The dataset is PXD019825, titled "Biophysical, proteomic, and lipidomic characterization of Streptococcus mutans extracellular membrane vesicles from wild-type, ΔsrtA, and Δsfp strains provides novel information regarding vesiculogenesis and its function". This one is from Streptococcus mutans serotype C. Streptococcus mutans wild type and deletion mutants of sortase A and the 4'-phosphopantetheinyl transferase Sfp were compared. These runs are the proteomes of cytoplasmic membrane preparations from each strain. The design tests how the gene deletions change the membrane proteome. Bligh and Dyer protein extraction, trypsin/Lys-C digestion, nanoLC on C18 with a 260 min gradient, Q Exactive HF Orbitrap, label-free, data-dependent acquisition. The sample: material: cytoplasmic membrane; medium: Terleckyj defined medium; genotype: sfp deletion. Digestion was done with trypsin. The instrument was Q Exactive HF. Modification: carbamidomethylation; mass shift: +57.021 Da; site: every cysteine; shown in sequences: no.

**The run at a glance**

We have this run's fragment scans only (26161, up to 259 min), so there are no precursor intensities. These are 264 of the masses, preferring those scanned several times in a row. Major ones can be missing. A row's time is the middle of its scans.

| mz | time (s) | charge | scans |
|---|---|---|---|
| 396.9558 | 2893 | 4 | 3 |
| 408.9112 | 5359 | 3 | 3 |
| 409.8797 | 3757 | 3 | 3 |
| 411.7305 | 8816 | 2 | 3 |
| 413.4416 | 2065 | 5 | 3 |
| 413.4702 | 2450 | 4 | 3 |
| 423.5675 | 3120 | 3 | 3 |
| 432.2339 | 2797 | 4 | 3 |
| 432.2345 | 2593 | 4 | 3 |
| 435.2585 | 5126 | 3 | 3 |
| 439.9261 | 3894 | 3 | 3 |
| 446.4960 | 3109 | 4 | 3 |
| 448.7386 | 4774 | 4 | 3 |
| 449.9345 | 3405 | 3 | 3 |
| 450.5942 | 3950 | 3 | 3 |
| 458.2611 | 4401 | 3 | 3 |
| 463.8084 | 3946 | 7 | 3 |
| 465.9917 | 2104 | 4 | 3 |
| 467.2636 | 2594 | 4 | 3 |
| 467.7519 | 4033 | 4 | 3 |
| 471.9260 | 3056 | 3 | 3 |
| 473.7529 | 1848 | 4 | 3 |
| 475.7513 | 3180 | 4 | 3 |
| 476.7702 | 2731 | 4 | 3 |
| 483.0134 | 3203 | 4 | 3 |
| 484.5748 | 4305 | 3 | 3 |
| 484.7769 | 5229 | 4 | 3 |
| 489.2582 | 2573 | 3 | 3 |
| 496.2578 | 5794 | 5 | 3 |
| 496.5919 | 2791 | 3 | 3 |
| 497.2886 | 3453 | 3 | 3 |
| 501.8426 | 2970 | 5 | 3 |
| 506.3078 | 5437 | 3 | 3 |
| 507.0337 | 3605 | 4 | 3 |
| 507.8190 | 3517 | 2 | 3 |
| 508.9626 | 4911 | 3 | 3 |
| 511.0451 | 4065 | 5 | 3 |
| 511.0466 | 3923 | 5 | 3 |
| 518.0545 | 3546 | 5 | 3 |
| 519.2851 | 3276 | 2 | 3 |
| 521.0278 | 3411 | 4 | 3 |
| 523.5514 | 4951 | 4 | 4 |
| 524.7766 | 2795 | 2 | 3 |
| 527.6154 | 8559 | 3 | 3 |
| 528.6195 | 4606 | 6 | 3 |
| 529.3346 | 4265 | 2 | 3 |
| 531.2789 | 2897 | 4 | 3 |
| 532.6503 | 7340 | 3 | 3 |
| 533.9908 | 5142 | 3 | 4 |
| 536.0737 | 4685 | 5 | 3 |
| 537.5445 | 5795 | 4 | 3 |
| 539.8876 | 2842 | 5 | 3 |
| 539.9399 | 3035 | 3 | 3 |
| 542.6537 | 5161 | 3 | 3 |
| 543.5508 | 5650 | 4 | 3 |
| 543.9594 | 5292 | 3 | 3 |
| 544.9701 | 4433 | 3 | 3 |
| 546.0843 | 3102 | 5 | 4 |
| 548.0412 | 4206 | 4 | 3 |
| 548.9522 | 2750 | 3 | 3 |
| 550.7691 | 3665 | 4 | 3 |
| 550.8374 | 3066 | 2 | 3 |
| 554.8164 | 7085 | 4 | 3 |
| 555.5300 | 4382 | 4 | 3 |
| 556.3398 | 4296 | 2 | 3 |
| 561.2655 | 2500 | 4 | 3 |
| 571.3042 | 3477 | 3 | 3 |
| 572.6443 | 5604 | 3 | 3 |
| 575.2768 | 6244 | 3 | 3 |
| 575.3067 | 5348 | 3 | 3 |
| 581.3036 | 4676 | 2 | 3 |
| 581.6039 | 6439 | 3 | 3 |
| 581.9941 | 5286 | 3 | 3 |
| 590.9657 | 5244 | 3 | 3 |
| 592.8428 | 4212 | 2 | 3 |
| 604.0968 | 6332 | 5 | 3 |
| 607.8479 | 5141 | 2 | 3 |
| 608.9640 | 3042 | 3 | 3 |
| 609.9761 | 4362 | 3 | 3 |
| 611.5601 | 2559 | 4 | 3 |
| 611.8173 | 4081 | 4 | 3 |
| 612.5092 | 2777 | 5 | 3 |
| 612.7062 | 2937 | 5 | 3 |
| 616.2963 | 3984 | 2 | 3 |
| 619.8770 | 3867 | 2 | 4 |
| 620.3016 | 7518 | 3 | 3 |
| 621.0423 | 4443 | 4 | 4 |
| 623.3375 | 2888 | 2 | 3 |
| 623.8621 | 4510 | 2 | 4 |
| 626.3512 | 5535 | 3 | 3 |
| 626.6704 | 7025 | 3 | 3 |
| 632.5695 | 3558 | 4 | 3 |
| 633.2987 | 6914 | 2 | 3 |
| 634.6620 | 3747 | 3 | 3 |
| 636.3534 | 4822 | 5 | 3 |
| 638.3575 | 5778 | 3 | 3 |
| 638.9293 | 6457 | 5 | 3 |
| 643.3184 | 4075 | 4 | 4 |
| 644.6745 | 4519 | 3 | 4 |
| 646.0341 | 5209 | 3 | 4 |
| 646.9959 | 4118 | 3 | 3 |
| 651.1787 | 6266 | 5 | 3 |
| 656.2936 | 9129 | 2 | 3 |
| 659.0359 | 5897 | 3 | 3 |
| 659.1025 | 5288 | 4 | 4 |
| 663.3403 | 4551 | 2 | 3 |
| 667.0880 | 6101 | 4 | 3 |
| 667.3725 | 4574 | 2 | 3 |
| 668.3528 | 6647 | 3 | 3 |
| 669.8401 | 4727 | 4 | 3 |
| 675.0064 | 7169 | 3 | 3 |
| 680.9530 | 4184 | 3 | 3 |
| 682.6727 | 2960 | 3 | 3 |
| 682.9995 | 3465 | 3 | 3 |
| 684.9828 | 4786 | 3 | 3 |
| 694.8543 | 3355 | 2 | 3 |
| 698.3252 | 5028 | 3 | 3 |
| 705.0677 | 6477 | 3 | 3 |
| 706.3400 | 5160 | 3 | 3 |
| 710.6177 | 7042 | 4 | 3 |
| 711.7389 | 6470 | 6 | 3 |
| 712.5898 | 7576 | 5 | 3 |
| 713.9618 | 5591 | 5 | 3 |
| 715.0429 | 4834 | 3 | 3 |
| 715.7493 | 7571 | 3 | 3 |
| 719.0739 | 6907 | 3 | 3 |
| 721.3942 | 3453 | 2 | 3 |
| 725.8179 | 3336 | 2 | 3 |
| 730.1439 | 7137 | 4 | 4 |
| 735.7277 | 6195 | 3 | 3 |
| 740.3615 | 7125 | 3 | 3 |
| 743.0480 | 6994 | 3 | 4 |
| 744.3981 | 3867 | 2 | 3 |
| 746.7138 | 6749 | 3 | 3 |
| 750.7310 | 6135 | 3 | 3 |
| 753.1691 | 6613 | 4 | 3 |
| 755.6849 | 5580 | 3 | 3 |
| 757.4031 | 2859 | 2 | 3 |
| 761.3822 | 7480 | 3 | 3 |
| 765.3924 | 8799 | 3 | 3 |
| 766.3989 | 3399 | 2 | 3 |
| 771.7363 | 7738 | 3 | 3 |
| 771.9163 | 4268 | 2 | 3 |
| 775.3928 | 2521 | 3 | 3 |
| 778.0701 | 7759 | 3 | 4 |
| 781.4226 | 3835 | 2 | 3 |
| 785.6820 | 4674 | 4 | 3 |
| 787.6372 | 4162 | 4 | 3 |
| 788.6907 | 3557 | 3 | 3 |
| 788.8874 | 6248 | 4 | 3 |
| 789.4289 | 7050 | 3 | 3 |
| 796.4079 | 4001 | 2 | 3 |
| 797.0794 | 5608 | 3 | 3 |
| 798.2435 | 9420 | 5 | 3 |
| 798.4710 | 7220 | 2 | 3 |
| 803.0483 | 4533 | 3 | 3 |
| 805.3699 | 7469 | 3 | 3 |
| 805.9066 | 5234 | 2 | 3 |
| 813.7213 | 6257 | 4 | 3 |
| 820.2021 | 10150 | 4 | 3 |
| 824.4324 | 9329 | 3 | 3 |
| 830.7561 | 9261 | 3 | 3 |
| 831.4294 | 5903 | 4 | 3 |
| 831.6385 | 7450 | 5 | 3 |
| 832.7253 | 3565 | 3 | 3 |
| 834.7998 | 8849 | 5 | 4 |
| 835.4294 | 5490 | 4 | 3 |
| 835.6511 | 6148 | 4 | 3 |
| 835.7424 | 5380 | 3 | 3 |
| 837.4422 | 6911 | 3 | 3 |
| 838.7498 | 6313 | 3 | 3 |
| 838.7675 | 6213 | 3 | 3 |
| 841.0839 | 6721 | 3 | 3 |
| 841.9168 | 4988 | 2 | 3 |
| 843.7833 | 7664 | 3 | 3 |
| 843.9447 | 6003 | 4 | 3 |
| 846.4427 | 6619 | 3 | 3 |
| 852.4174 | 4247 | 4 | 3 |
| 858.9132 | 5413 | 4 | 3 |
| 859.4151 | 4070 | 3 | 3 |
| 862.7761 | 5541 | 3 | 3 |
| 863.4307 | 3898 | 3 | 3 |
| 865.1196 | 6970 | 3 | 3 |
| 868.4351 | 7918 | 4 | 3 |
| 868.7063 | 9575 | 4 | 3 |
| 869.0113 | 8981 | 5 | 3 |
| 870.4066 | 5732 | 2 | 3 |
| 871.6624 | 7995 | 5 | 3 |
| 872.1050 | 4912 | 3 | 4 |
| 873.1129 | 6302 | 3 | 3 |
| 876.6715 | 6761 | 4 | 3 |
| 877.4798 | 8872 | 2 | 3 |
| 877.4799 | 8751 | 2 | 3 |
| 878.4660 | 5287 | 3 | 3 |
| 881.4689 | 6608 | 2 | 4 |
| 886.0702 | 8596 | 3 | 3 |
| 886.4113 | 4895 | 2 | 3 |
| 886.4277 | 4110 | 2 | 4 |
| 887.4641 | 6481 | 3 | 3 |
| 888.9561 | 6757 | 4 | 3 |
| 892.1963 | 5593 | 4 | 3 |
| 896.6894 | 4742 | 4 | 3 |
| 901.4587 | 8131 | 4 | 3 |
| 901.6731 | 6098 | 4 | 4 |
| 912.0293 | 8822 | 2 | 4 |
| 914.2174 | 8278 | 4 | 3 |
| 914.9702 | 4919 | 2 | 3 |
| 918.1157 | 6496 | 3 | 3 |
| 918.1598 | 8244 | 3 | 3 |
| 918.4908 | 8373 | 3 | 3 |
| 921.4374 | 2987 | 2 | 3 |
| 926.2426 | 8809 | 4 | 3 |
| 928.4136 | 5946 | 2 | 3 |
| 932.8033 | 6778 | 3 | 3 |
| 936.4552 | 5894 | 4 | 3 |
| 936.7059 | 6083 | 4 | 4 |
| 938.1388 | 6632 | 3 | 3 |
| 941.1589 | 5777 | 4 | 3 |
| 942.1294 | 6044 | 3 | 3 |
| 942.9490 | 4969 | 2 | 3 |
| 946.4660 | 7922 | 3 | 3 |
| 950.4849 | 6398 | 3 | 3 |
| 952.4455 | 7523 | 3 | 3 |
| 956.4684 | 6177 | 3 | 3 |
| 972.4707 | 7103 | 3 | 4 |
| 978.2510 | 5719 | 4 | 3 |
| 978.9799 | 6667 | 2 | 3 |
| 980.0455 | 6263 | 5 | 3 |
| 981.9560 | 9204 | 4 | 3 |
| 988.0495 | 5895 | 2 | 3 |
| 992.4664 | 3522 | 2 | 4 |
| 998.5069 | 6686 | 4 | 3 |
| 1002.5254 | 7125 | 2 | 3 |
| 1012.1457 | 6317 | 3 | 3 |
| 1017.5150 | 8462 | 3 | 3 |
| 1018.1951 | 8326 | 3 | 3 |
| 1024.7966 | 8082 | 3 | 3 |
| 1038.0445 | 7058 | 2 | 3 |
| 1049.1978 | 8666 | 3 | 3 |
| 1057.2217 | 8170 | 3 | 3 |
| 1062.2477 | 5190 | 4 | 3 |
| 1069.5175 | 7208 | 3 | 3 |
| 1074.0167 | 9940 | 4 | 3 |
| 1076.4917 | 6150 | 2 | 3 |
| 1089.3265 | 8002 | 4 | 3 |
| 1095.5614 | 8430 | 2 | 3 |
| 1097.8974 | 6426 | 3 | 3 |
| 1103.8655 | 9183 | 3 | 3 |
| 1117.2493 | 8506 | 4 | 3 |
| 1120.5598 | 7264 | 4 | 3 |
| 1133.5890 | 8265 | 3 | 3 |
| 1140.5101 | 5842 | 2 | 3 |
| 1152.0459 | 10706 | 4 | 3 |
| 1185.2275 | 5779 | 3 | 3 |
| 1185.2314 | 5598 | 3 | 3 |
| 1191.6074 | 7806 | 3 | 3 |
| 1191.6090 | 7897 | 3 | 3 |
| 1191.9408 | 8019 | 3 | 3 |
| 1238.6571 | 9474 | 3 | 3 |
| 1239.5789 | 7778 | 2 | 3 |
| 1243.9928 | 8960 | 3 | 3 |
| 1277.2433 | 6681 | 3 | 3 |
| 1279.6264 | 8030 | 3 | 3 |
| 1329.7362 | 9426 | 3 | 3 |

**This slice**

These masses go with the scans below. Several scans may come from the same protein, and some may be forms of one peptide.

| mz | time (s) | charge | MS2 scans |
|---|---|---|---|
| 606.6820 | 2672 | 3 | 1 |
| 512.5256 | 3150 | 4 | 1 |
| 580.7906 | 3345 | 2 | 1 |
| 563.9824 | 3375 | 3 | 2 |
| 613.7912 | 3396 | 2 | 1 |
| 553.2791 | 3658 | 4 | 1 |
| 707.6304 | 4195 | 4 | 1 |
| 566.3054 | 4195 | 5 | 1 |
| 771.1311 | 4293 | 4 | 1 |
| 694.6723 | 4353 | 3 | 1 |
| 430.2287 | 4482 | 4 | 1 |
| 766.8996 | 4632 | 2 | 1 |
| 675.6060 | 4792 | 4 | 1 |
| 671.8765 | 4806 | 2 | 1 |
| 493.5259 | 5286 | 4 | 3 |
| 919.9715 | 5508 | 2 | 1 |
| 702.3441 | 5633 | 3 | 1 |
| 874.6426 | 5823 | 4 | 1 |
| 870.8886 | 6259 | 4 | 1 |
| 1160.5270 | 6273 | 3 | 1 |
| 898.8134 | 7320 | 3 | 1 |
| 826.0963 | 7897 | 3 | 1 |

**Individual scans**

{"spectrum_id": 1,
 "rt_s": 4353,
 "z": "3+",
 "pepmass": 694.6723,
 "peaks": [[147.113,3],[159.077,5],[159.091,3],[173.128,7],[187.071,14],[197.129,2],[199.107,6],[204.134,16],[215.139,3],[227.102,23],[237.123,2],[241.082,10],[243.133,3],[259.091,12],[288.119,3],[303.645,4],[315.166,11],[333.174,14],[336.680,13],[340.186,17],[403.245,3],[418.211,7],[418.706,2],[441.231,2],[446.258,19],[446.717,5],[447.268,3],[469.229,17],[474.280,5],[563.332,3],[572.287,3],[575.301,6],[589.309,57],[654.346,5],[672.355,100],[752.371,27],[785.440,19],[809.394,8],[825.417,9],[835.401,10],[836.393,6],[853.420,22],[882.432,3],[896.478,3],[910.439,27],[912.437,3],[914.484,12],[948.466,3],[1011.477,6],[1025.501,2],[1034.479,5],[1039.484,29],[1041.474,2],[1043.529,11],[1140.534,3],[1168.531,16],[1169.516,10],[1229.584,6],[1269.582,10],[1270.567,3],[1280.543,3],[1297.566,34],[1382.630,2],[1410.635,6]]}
Top candidate: RVFADYTGEEELPELEGK [0.99]
Source protein: Phosphoribosylformylglycinamidine cyclo-ligase (purM, Q8DWL1)
Ions assigned: 147.113 [y1], 204.134 [y2], 333.174 [y3], 446.258 [y4], 575.301 [y5], 672.355 [y6], 336.680 [y6²⁺], 785.440 [y7], 914.484 [y8], 1043.529 [y9], 1229.584 [y11], 403.245 [b3], 474.280 [b4], 589.309 [b5], 752.371 [b6], 853.420 [b7], 910.439 [b8], 1039.484 [b9], 1168.531 [b10], 1297.566 [b11], 1410.635 [b12], 315.166 [y3-H2O], 654.346 [y6-H2O], 896.478 [y8-H2O], 1025.501 [y9-H2O], 572.287 [b5-NH3], 835.401 [b7-H2O], 836.393 [b7-NH3], 418.211 [b7-H2O²⁺], 446.717 [b8-H2O²⁺], 1280.543 [b11-NH3], 1140.534 [a10], 159.077 [int. TG], 187.071 [int. AD], 199.107 [int. PE-CO], 215.139 [int. EL-CO], 227.102 [int. PE], 241.082 [int. EE-H2O], 243.133 [int. EL], 259.091 [int. EE], 288.119 [int. TGE], 340.186 [int. ELP], 469.229 [int. EELP]

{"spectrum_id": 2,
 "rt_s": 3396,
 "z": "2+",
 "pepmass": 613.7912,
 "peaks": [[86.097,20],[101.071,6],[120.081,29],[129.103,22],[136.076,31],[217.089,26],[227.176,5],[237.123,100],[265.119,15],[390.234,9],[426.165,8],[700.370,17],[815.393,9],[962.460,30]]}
Top candidate: TYFDYFKDK [0.99]
Source protein: HlyD family efflux transporter periplasmic adaptor subunit (IGS65_006445, A0AAX1K0S8)
Ions assigned: 390.234 [y3], 700.370 [y5], 815.393 [y6], 962.460 [y7], 265.119 [b2], 129.103 [y1-H2O], 237.123 [a2], 426.165 [int. YFD], 120.081 [imm F], 136.076 [imm Y]

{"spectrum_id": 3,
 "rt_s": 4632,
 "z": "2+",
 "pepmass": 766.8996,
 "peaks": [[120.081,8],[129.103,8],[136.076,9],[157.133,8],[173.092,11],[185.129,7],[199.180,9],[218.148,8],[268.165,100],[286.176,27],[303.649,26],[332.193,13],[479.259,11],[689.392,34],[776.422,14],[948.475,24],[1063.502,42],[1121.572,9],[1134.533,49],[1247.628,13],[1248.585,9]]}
Top candidate: ATILAN[Deamidated]GDSPLFNAK [0.99]
Source protein: Lipid II isoglutaminyl synthase (glutamine-hydrolyzing) subunit MurT (murT, A0AAX1K405)
Ions assigned: 218.148 [y2], 332.193 [y3], 479.259 [y4], 689.392 [y6], 776.422 [y7], 948.475 [y9], 1063.502 [y10], 1134.533 [y11], 1247.628 [y12], 173.092 [b2], 286.176 [b3], 129.103 [y1-H2O], 268.165 [b3-H2O], 157.133 [int. LA-CO], 185.129 [int. LA], 120.081 [imm F]

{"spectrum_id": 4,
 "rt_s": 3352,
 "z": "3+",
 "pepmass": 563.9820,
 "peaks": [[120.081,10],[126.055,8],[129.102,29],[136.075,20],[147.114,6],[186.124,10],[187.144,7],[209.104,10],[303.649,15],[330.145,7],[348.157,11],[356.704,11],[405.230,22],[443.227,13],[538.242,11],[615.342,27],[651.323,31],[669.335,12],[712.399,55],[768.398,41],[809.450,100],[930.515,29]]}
Top candidate: AHPYSIVIPPPNVTGK [0.90]
Source protein: a variant or close relative of Valine--tRNA ligase (valS, Q8DSL1)
Ions assigned: 147.114 [y1], 615.342 [y6], 712.399 [y7], 356.704 [y7²⁺], 809.450 [y8], 405.230 [y8²⁺], 209.104 [b2], 669.335 [b6], 768.398 [b7], 129.102 [y1-H2O], 186.124 [y2-H2O], 538.242 [b5-H2O], 651.323 [b6-H2O], 330.145 [int. PYS-H2O], 348.157 [int. PYS], 136.075 [imm Y]

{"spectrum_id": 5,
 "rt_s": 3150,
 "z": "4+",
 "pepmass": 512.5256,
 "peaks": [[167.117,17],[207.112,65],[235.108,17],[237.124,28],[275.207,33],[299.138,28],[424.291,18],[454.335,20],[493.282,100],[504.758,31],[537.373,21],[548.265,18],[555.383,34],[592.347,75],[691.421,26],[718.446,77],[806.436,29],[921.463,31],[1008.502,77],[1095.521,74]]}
Top candidate: KVLITYYASSDDVVSMKK [0.99]
Source protein: HlyD family efflux transporter periplasmic adaptor subunit (IGS65_006445, A0AAX1K0S8)
Ions assigned: 275.207 [y2], 493.282 [y4], 592.347 [y5], 691.421 [y6], 806.436 [y7], 921.463 [y8], 1008.502 [y9], 504.758 [y9²⁺], 1095.521 [y10], 548.265 [y10²⁺], 454.335 [b4], 555.383 [b5], 718.446 [b6], 537.373 [b5-H2O], 207.112 [int. YA-CO], 235.108 [int. YA]

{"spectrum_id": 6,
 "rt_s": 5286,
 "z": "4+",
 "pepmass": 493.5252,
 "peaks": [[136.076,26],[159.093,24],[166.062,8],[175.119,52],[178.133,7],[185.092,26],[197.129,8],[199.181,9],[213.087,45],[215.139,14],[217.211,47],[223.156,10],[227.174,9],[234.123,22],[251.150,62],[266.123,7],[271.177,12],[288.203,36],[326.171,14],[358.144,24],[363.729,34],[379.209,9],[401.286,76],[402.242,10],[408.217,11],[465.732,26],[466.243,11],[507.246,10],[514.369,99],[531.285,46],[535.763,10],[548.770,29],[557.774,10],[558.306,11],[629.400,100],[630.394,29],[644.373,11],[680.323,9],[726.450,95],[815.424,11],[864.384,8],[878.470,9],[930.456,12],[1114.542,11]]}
Top candidate: LHLGHAWDTTLPDIIIR [0.99]
Source protein: Valine--tRNA ligase (valS, Q8DSL1)
Ions assigned: 175.119 [y1], 288.203 [y2], 401.286 [y3], 514.369 [y4], 629.400 [y5], 726.450 [y6], 363.729 [y6²⁺], 251.150 [b2], 815.424 [b7], 408.217 [b7²⁺], 930.456 [b8], 465.732 [b8²⁺], 271.177 [y2-NH3], 507.246 [b9-H2O²⁺], 1114.542 [b10-H2O], 557.774 [b10-H2O²⁺], 223.156 [a2], 185.092 [int. PD-CO], 197.129 [int. TL-H2O], 199.181 [int. II-CO], 213.087 [int. PD], 215.139 [int. TL], 227.174 [int. II], 266.123 [int. GHA], 326.171 [int. LPD], 379.209 [int. LGHA], 159.093 [imm W]

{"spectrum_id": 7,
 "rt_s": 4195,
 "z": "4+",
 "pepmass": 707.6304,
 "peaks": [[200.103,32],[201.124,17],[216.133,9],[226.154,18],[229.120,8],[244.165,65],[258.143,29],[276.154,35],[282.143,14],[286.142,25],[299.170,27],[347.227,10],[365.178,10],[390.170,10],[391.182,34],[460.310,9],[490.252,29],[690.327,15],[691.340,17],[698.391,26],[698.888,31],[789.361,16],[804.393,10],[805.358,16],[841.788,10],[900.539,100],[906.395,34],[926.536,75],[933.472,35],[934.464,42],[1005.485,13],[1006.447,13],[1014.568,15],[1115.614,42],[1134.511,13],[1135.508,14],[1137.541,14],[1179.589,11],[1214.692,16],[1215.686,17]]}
Top candidate: KVSIFASEDGIIHTNPKYDGANIIPK [0.60]
Source protein: HlyD family efflux transporter periplasmic adaptor subunit (IGS65_006445, A0AAX1K0S8), if the peptide is right
Ions assigned: 244.165 [y2], 1215.686 [y11], 1179.589 [b22²⁺], 226.154 [y2-H2O]
Likely co-fragmented peptide: LGDYKNLEVSVEESKEVTDAEVDEK (4+, m/z 707.09): 276.154 [y2], 286.142 [b3], 391.182 [y3], 490.252 [y4], 690.327 [y6], 691.340 [b6], 805.358 [y7], 933.472 [b8], 1134.511 [y10]

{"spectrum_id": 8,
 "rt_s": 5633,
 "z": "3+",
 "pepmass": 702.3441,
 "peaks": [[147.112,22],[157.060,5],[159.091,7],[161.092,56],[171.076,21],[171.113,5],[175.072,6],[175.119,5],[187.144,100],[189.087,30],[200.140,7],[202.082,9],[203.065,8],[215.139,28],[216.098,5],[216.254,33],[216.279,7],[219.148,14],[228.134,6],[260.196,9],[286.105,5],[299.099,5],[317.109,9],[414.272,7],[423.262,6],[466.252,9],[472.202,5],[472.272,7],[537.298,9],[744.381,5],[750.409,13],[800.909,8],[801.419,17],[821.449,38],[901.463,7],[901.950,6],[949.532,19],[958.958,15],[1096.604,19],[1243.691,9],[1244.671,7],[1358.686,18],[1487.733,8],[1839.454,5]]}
Top candidate: TSDSNLEDFFKANVNYIK [0.99]
Source protein: Valine--tRNA ligase (valS, Q8DSL1)
Ions assigned: 147.112 [y1], 260.196 [y2], 423.262 [y3], 537.298 [y4], 750.409 [y6], 821.449 [y7], 949.532 [y8], 1096.604 [y9], 1243.691 [y10], 1358.686 [y11], 1487.733 [y12], 744.381 [y12²⁺], 800.909 [y13²⁺], 901.463 [y15²⁺], 958.958 [y16²⁺], 189.087 [b2], 171.076 [b2-H2O], 286.105 [b3-H2O], 161.092 [a2], 175.072 [int. SD-CO], 200.140 [int. KA], 202.082 [int. SN], 203.065 [int. SD], 228.134 [int. NL], 299.099 [int. DSN-H2O], 317.109 [int. DSN], 472.202 [int. NLED]

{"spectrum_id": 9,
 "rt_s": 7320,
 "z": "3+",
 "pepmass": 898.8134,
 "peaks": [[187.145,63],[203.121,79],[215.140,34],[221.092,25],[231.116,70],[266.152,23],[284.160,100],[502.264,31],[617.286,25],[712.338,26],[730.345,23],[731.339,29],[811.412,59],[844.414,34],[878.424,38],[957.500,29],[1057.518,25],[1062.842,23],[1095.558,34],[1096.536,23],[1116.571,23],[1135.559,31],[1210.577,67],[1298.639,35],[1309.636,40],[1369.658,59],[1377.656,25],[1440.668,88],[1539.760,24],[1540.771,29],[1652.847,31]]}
Top candidate: LSTIQSADLILVMVDGNIVEQGNHK [0.90]
Source protein: ABC transporter ATP-binding protein (IGS65_002855, A0AAX1K3S8)
Ions assigned: 712.338 [y6], 811.412 [y7], 1095.558 [y10], 1210.577 [y11], 1309.636 [y12], 1440.668 [y13], 1539.760 [y14], 1652.847 [y15], 284.160 [b3-H2O], 1540.771 [y14 M+1]

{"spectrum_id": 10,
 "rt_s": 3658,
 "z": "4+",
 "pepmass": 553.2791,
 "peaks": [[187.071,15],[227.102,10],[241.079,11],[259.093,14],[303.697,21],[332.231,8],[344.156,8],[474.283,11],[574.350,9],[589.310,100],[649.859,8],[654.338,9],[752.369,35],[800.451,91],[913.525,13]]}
Relative to scan 1, the neutral mass is about 128.09 Da heavier. Shared peaks include that scan's b4, b5 and b6. Moved by the same mass: scan 1's y2 to 332.231 (y3 here), y4 to 574.350 (y5 here), y6 to 800.451 (y7 here), y7 to 913.525 (y8 here).
Top candidate: RVFADYTGEEELPELEGKK [0.90]
Source protein: Phosphoribosylformylglycinamidine cyclo-ligase (purM, Q8DWL1)
Ions assigned: 332.231 [y3], 574.350 [y5], 800.451 [y7], 913.525 [y8], 474.283 [b4], 589.310 [b5], 752.369 [b6], 187.071 [int. AD], 227.102 [int. PE], 259.093 [int. EE]

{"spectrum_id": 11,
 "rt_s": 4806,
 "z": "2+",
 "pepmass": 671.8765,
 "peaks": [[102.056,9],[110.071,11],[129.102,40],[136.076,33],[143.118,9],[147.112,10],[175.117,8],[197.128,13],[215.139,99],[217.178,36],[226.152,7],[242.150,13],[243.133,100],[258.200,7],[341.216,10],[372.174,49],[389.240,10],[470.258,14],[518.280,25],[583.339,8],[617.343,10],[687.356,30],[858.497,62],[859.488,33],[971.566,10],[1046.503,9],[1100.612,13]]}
Top candidate: LEEIGALVEIEK [0.99]
Source protein: Valine--tRNA ligase (valS, Q8DSL1)
Ions assigned: 147.112 [y1], 389.240 [y3], 518.280 [y4], 617.343 [y5], 858.497 [y8], 971.566 [y9], 1100.612 [y10], 243.133 [b2], 372.174 [b3], 129.102 [y1-H2O], 215.139 [a2], 242.150 [int. IGA], 341.216 [int. GALV], 102.056 [imm E]

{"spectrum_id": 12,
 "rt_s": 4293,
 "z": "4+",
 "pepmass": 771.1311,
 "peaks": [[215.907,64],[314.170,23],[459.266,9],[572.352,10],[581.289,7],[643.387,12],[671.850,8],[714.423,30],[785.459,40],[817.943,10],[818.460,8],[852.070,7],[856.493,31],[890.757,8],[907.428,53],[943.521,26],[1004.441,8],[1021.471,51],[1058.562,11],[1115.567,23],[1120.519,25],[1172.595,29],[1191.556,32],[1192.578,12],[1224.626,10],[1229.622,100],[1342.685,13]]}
Top candidate: ALEVATTRPETMFGDTAVAVNPNDDRYK [0.60]
Source protein: Valine--tRNA ligase (valS, Q8DSL1), if the peptide is right
Ions assigned: 907.428 [y7], 1021.471 [y8], 1120.519 [y9], 1191.556 [y10], 314.170 [b3], 1004.441 [y8-NH3]
Likely co-fragmented peptide: SIIGGGDSAAAAINLGR (2+, m/z 771.92): 459.266 [y4], 572.352 [y5], 643.387 [y6], 714.423 [y7], 785.459 [y8], 856.493 [y9], 1058.562 [y11], 1172.595 [y13], 1229.622 [y14]

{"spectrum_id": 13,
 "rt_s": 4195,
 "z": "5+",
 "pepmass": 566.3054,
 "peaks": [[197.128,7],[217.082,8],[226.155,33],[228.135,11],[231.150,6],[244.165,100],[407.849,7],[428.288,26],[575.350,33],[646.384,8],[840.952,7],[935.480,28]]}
Top candidate: KVSIFASEDGIIHTNPKYDGANIIPK [0.60]
Source protein: HlyD family efflux transporter periplasmic adaptor subunit (IGS65_006445, A0AAX1K0S8), if the peptide is right
Ions assigned: 244.165 [y2], 840.952 [y15²⁺], 428.288 [b4], 575.350 [b5], 646.384 [b6], 226.155 [y2-H2O], 217.082 [int. SE], 228.135 [int. NI]

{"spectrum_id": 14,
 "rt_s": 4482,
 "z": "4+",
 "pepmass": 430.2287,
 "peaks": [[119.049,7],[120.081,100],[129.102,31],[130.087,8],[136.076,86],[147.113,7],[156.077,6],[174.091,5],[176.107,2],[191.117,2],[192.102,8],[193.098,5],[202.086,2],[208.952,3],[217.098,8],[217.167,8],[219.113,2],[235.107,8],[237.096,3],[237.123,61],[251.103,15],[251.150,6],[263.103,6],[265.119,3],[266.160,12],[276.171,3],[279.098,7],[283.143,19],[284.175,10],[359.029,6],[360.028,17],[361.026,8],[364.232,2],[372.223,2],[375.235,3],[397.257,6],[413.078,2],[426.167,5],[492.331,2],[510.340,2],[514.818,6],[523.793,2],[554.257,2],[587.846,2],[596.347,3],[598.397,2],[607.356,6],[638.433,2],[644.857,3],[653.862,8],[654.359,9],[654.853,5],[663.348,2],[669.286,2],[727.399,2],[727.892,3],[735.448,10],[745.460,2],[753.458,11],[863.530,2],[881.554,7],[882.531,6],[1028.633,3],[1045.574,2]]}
Top candidate: TYFDYFKDKLLHK [0.99]
Source protein: HlyD family efflux transporter periplasmic adaptor subunit (IGS65_006445, A0AAX1K0S8)
Ions assigned: 147.113 [y1], 284.175 [y2], 397.257 [y3], 510.340 [y4], 638.433 [y5], 753.458 [y6], 881.554 [y7], 1028.633 [y8], 514.818 [y8²⁺], 596.347 [y9²⁺], 653.862 [y10²⁺], 727.399 [y11²⁺], 265.119 [b2], 129.102 [y1-H2O], 130.087 [y1-NH3], 266.160 [y2-H2O], 492.331 [y4-H2O], 735.448 [y6-H2O], 587.846 [y9-NH3²⁺], 644.857 [y10-H2O²⁺], 237.123 [a2], 235.107 [int. FD-CO], 251.103 [int. DY-CO], 251.150 [int. LH], 263.103 [int. FD], 276.171 [int. FK], 279.098 [int. DY], 364.232 [int. LLH], 372.223 [int. KDK], 426.167 [int. YFD], 120.081 [imm F], 136.076 [imm Y], 654.359 [y10²⁺ M+1]

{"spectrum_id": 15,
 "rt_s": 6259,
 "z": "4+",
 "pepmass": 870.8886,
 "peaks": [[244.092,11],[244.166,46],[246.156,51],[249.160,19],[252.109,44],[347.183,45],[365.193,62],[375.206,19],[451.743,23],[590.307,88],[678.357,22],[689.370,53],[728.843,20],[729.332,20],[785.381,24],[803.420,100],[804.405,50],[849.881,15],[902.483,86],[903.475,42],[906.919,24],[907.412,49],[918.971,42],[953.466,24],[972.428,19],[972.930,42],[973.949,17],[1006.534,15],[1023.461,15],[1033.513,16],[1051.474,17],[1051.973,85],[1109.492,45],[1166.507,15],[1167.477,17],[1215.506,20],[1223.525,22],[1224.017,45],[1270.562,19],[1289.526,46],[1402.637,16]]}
Top candidate: HDLPQVNVMNDDGTMN[Deamidated]ELAGEFAGMDRFEAR [0.80]
Source protein: Valine--tRNA ligase (valS, Q8DSL1) (or a close relative), if the peptide is right
Ions assigned: 246.156 [y2], 375.206 [y3], 678.357 [y5], 728.843 [y13²⁺], 785.381 [y14²⁺], 907.412 [y16²⁺], 972.930 [y17²⁺], 1023.461 [y18²⁺], 1051.973 [y19²⁺], 1109.492 [y20²⁺], 1224.017 [y22²⁺], 1289.526 [y23²⁺], 804.405 [b7], 903.475 [b8], 1215.506 [y22-NH3²⁺], 1270.562 [b24-NH3²⁺]

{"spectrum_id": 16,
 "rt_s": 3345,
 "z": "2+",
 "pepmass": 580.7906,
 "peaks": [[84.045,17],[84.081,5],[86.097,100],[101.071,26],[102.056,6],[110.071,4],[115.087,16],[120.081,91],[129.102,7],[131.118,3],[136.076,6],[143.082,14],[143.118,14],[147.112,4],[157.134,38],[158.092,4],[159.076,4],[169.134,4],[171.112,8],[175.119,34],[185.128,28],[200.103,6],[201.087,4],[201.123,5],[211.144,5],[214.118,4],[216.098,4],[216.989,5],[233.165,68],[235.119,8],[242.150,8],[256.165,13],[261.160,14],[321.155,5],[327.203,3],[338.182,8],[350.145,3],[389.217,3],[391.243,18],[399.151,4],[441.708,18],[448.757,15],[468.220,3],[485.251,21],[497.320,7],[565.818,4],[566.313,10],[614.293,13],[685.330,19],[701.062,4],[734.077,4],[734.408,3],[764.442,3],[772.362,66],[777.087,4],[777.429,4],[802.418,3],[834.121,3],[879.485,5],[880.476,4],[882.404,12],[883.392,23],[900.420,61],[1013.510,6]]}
Top candidate: FLQSAEFYR [0.99]
Source protein: HlyD family efflux transporter periplasmic adaptor subunit (IGS65_006445, A0AAX1K0S8)
Ions assigned: 175.119 [y1], 338.182 [y2], 485.251 [y3], 614.293 [y4], 685.330 [y5], 772.362 [y6], 900.420 [y7], 1013.510 [y8], 261.160 [b2], 389.217 [b3], 158.092 [y1-NH3], 321.155 [y2-NH3], 468.220 [y3-NH3], 882.404 [y7-H2O], 883.392 [y7-NH3], 441.708 [y7-H2O²⁺], 233.165 [a2], 159.076 [int. SA], 201.087 [int. AE], 216.098 [int. QS], 242.150 [int. LQ], 84.045 [imm E-H2O], 86.097 [imm L/I], 101.071 [imm Q], 102.056 [imm E], 120.081 [imm F], 136.076 [imm Y]

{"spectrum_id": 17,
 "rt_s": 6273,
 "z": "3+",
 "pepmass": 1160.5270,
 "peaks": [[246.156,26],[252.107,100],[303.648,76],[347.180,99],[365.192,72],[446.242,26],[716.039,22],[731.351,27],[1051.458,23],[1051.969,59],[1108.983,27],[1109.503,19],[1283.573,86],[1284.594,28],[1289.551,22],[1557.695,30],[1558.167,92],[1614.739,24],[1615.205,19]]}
Top candidate: HNLPQVNVMNDDGTMNELAGEFAGMDRFEAR selected as M+1 [0.60]
Source protein: Valine--tRNA ligase (valS, Q8DSL1), if the peptide is right
Ions assigned: 246.156 [y2], 1051.458 [y19²⁺], 1108.983 [y20²⁺], 1557.695 [y28²⁺], 252.107 [b2], 365.192 [b3], 347.180 [b3-H2O], 1051.969 [y19²⁺ M+1]

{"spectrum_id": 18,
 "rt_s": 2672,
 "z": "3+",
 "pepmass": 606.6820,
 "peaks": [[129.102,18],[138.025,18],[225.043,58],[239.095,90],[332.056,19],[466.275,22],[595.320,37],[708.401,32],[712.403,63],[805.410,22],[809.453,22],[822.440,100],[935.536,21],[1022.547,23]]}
Top candidate: KAHPYSIVIPPPNVTGK [0.60]
Source protein: a variant or close relative of Valine--tRNA ligase (valS, Q8DSL1), if the peptide is right
Ions assigned: 712.403 [y7], 809.453 [y8], 129.102 [y1-H2O]

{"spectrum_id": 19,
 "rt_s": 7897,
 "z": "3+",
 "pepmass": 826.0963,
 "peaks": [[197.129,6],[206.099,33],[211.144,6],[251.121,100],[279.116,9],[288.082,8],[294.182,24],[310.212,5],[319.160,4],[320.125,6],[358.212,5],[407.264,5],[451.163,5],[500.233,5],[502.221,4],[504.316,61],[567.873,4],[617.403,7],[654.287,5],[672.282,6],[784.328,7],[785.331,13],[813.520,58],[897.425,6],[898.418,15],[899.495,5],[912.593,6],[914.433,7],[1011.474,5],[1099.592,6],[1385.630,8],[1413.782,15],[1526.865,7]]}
Top candidate: MFGDDLAAEIEEDKVPVLPIFK [0.99]
Source protein: Phosphoribosylformylglycinamidine cyclo-ligase (purM, Q8DWL1)
Ions assigned: 294.182 [y2], 407.264 [y3], 504.316 [y4], 617.403 [y5], 813.520 [y7], 912.593 [y8], 1413.782 [y12], 1526.865 [y13], 899.495 [y16²⁺], 1099.592 [y20²⁺], 279.116 [b2], 451.163 [b4], 251.121 [a2], 197.129 [int. VP], 211.144 [int. LP], 288.082 [int. GDD], 310.212 [int. PVL], 320.125 [int. FGD], 358.212 [int. PIF]

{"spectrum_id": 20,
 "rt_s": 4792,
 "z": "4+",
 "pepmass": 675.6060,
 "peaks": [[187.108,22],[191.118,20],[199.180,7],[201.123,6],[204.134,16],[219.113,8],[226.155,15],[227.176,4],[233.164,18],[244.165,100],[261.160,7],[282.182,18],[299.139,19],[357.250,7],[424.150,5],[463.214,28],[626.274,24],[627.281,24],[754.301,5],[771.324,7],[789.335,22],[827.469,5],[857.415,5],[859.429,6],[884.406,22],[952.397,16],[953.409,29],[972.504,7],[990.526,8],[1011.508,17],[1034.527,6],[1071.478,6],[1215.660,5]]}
Top candidate: VSIFASEDGIIHTNPKYDGANIIPK [0.90]
Source protein: HlyD family efflux transporter periplasmic adaptor subunit (IGS65_006445, A0AAX1K0S8)
Ions assigned: 244.165 [y2], 357.250 [y3], 827.469 [y8], 990.526 [y9], 187.108 [b2], 226.155 [y2-H2O], 282.182 [b3-H2O]

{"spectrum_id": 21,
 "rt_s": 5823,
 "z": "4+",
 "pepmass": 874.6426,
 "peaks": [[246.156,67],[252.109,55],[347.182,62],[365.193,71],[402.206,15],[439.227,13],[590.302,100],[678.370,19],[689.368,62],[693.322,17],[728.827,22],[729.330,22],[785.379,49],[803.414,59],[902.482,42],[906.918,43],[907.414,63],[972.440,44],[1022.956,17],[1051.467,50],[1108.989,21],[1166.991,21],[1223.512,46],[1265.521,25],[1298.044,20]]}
Top candidate: HNLPQVNVM[Oxidation]NDDGTMNELAGEFAGMDRFEAR selected as M+1 [0.90]
Source protein: Valine--tRNA ligase (valS, Q8DSL1)
Ions assigned: 246.156 [y2], 678.370 [y5], 693.322 [y12²⁺], 728.827 [y13²⁺], 785.379 [y14²⁺], 906.918 [y16²⁺], 972.440 [y17²⁺], 1022.956 [y18²⁺], 1051.467 [y19²⁺], 1108.989 [y20²⁺], 1223.512 [y22²⁺], 252.109 [b2], 365.193 [b3], 590.302 [b5], 689.368 [b6], 803.414 [b7], 402.206 [b7²⁺], 902.482 [b8], 907.414 [y7-NH3], 347.182 [b3-H2O], 439.227 [int. PQVN], 729.330 [y13²⁺ M+1]

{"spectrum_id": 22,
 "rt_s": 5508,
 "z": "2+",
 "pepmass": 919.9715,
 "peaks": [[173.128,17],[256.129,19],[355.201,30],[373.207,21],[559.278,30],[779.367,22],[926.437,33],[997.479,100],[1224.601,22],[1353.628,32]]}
Top candidate: TATVLENIAFGYPEASR [0.90]
Source protein: ABC transporter ATP-binding protein (IGS65_002855, A0AAX1K3S8)
Ions assigned: 559.278 [y5], 779.367 [y7], 926.437 [y8], 997.479 [y9], 1224.601 [y11], 1353.628 [y12], 373.207 [b4], 256.129 [b3-H2O], 355.201 [b4-H2O]

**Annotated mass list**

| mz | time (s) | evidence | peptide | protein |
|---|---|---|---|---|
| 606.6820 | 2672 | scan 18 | KAHPYSIVIPPPNVTGK (uncertain) | a variant or close relative of valS, if the peptide is right |
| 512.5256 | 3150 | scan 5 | KVLITYYASSDDVVSMKK | HlyD family efflux transporter periplasmic adaptor subunit (A0AAX1K0S8) |
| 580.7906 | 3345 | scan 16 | FLQSAEFYR | HlyD family efflux transporter periplasmic adaptor subunit (A0AAX1K0S8) |
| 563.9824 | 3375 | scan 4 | AHPYSIVIPPPNVTGK | a variant or close relative of valS |
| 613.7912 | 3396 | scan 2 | TYFDYFKDK | HlyD family efflux transporter periplasmic adaptor subunit (A0AAX1K0S8) |
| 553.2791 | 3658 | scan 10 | RVFADYTGEEELPELEGKK | purM |
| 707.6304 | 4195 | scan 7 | KVSIFASEDGIIHTNPKYDGANIIPK (uncertain) | HlyD family efflux transporter periplasmic adaptor subunit (A0AAX1K0S8), if the peptide is right |
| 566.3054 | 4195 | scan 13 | KVSIFASEDGIIHTNPKYDGANIIPK (uncertain) | HlyD family efflux transporter periplasmic adaptor subunit (A0AAX1K0S8), if the peptide is right |
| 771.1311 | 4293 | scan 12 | ALEVATTRPETMFGDTAVAVNPNDDRYK (uncertain) | valS, if the peptide is right |
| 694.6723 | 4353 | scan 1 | RVFADYTGEEELPELEGK | purM |
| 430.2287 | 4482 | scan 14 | TYFDYFKDKLLHK | HlyD family efflux transporter periplasmic adaptor subunit (A0AAX1K0S8) |
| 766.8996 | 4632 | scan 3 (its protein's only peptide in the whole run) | ATILAN[Deamidated]GDSPLFNAK | murT (rests on one peptide) |
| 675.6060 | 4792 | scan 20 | VSIFASEDGIIHTNPKYDGANIIPK | HlyD family efflux transporter periplasmic adaptor subunit (A0AAX1K0S8) |
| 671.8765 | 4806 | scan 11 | LEEIGALVEIEK | valS |
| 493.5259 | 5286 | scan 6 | LHLGHAWDTTLPDIIIR | valS |
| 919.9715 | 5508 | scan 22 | TATVLENIAFGYPEASR | ABC transporter ATP-binding protein (A0AAX1K3S8) |
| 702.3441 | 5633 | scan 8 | TSDSNLEDFFKANVNYIK | valS |
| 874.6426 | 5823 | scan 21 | HNLPQVNVM[Oxidation]NDDGTMNELAGEFAGMDRFEAR selected as M+1 | valS |
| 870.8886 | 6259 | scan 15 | HDLPQVNVMNDDGTMN[Deamidated]ELAGEFAGMDRFEAR (uncertain) | valS (or a close relative), if the peptide is right |
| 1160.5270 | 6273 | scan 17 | HNLPQVNVMNDDGTMNELAGEFAGMDRFEAR selected as M+1 (uncertain) | valS, if the peptide is right |
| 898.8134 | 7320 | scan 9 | LSTIQSADLILVMVDGNIVEQGNHK | ABC transporter ATP-binding protein (A0AAX1K3S8) |
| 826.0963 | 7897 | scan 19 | MFGDDLAAEIEEDKVPVLPIFK | purM |

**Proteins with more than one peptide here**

- Scans 1, 10 and 19: 3 peptides of Phosphoribosylformylglycinamidine cyclo-ligase (purM, Q8DWL1). These scans cover residues 198-216 and 259-280 of its 340 residues.
- Scans 2, 5, 14, 16 and 20: 5 peptides of HlyD family efflux transporter periplasmic adaptor subunit (IGS65_006445, A0AAX1K0S8). These scans cover residues 5-13, 158-182, 198-215 and 285-297 of its 300 residues. Scans 7 and 13 may belong here too.
- Scans 4, 6, 8, 11 and 21: 5 peptides of Valine--tRNA ligase (valS, Q8DSL1) or of its close relatives. Scans 12, 15, 17 and 18 may belong here too.
- Scans 9 and 22: 2 peptides of ABC transporter ATP-binding protein (IGS65_002855, A0AAX1K3S8). These scans cover residues 428-444 and 536-560 of its 581 residues.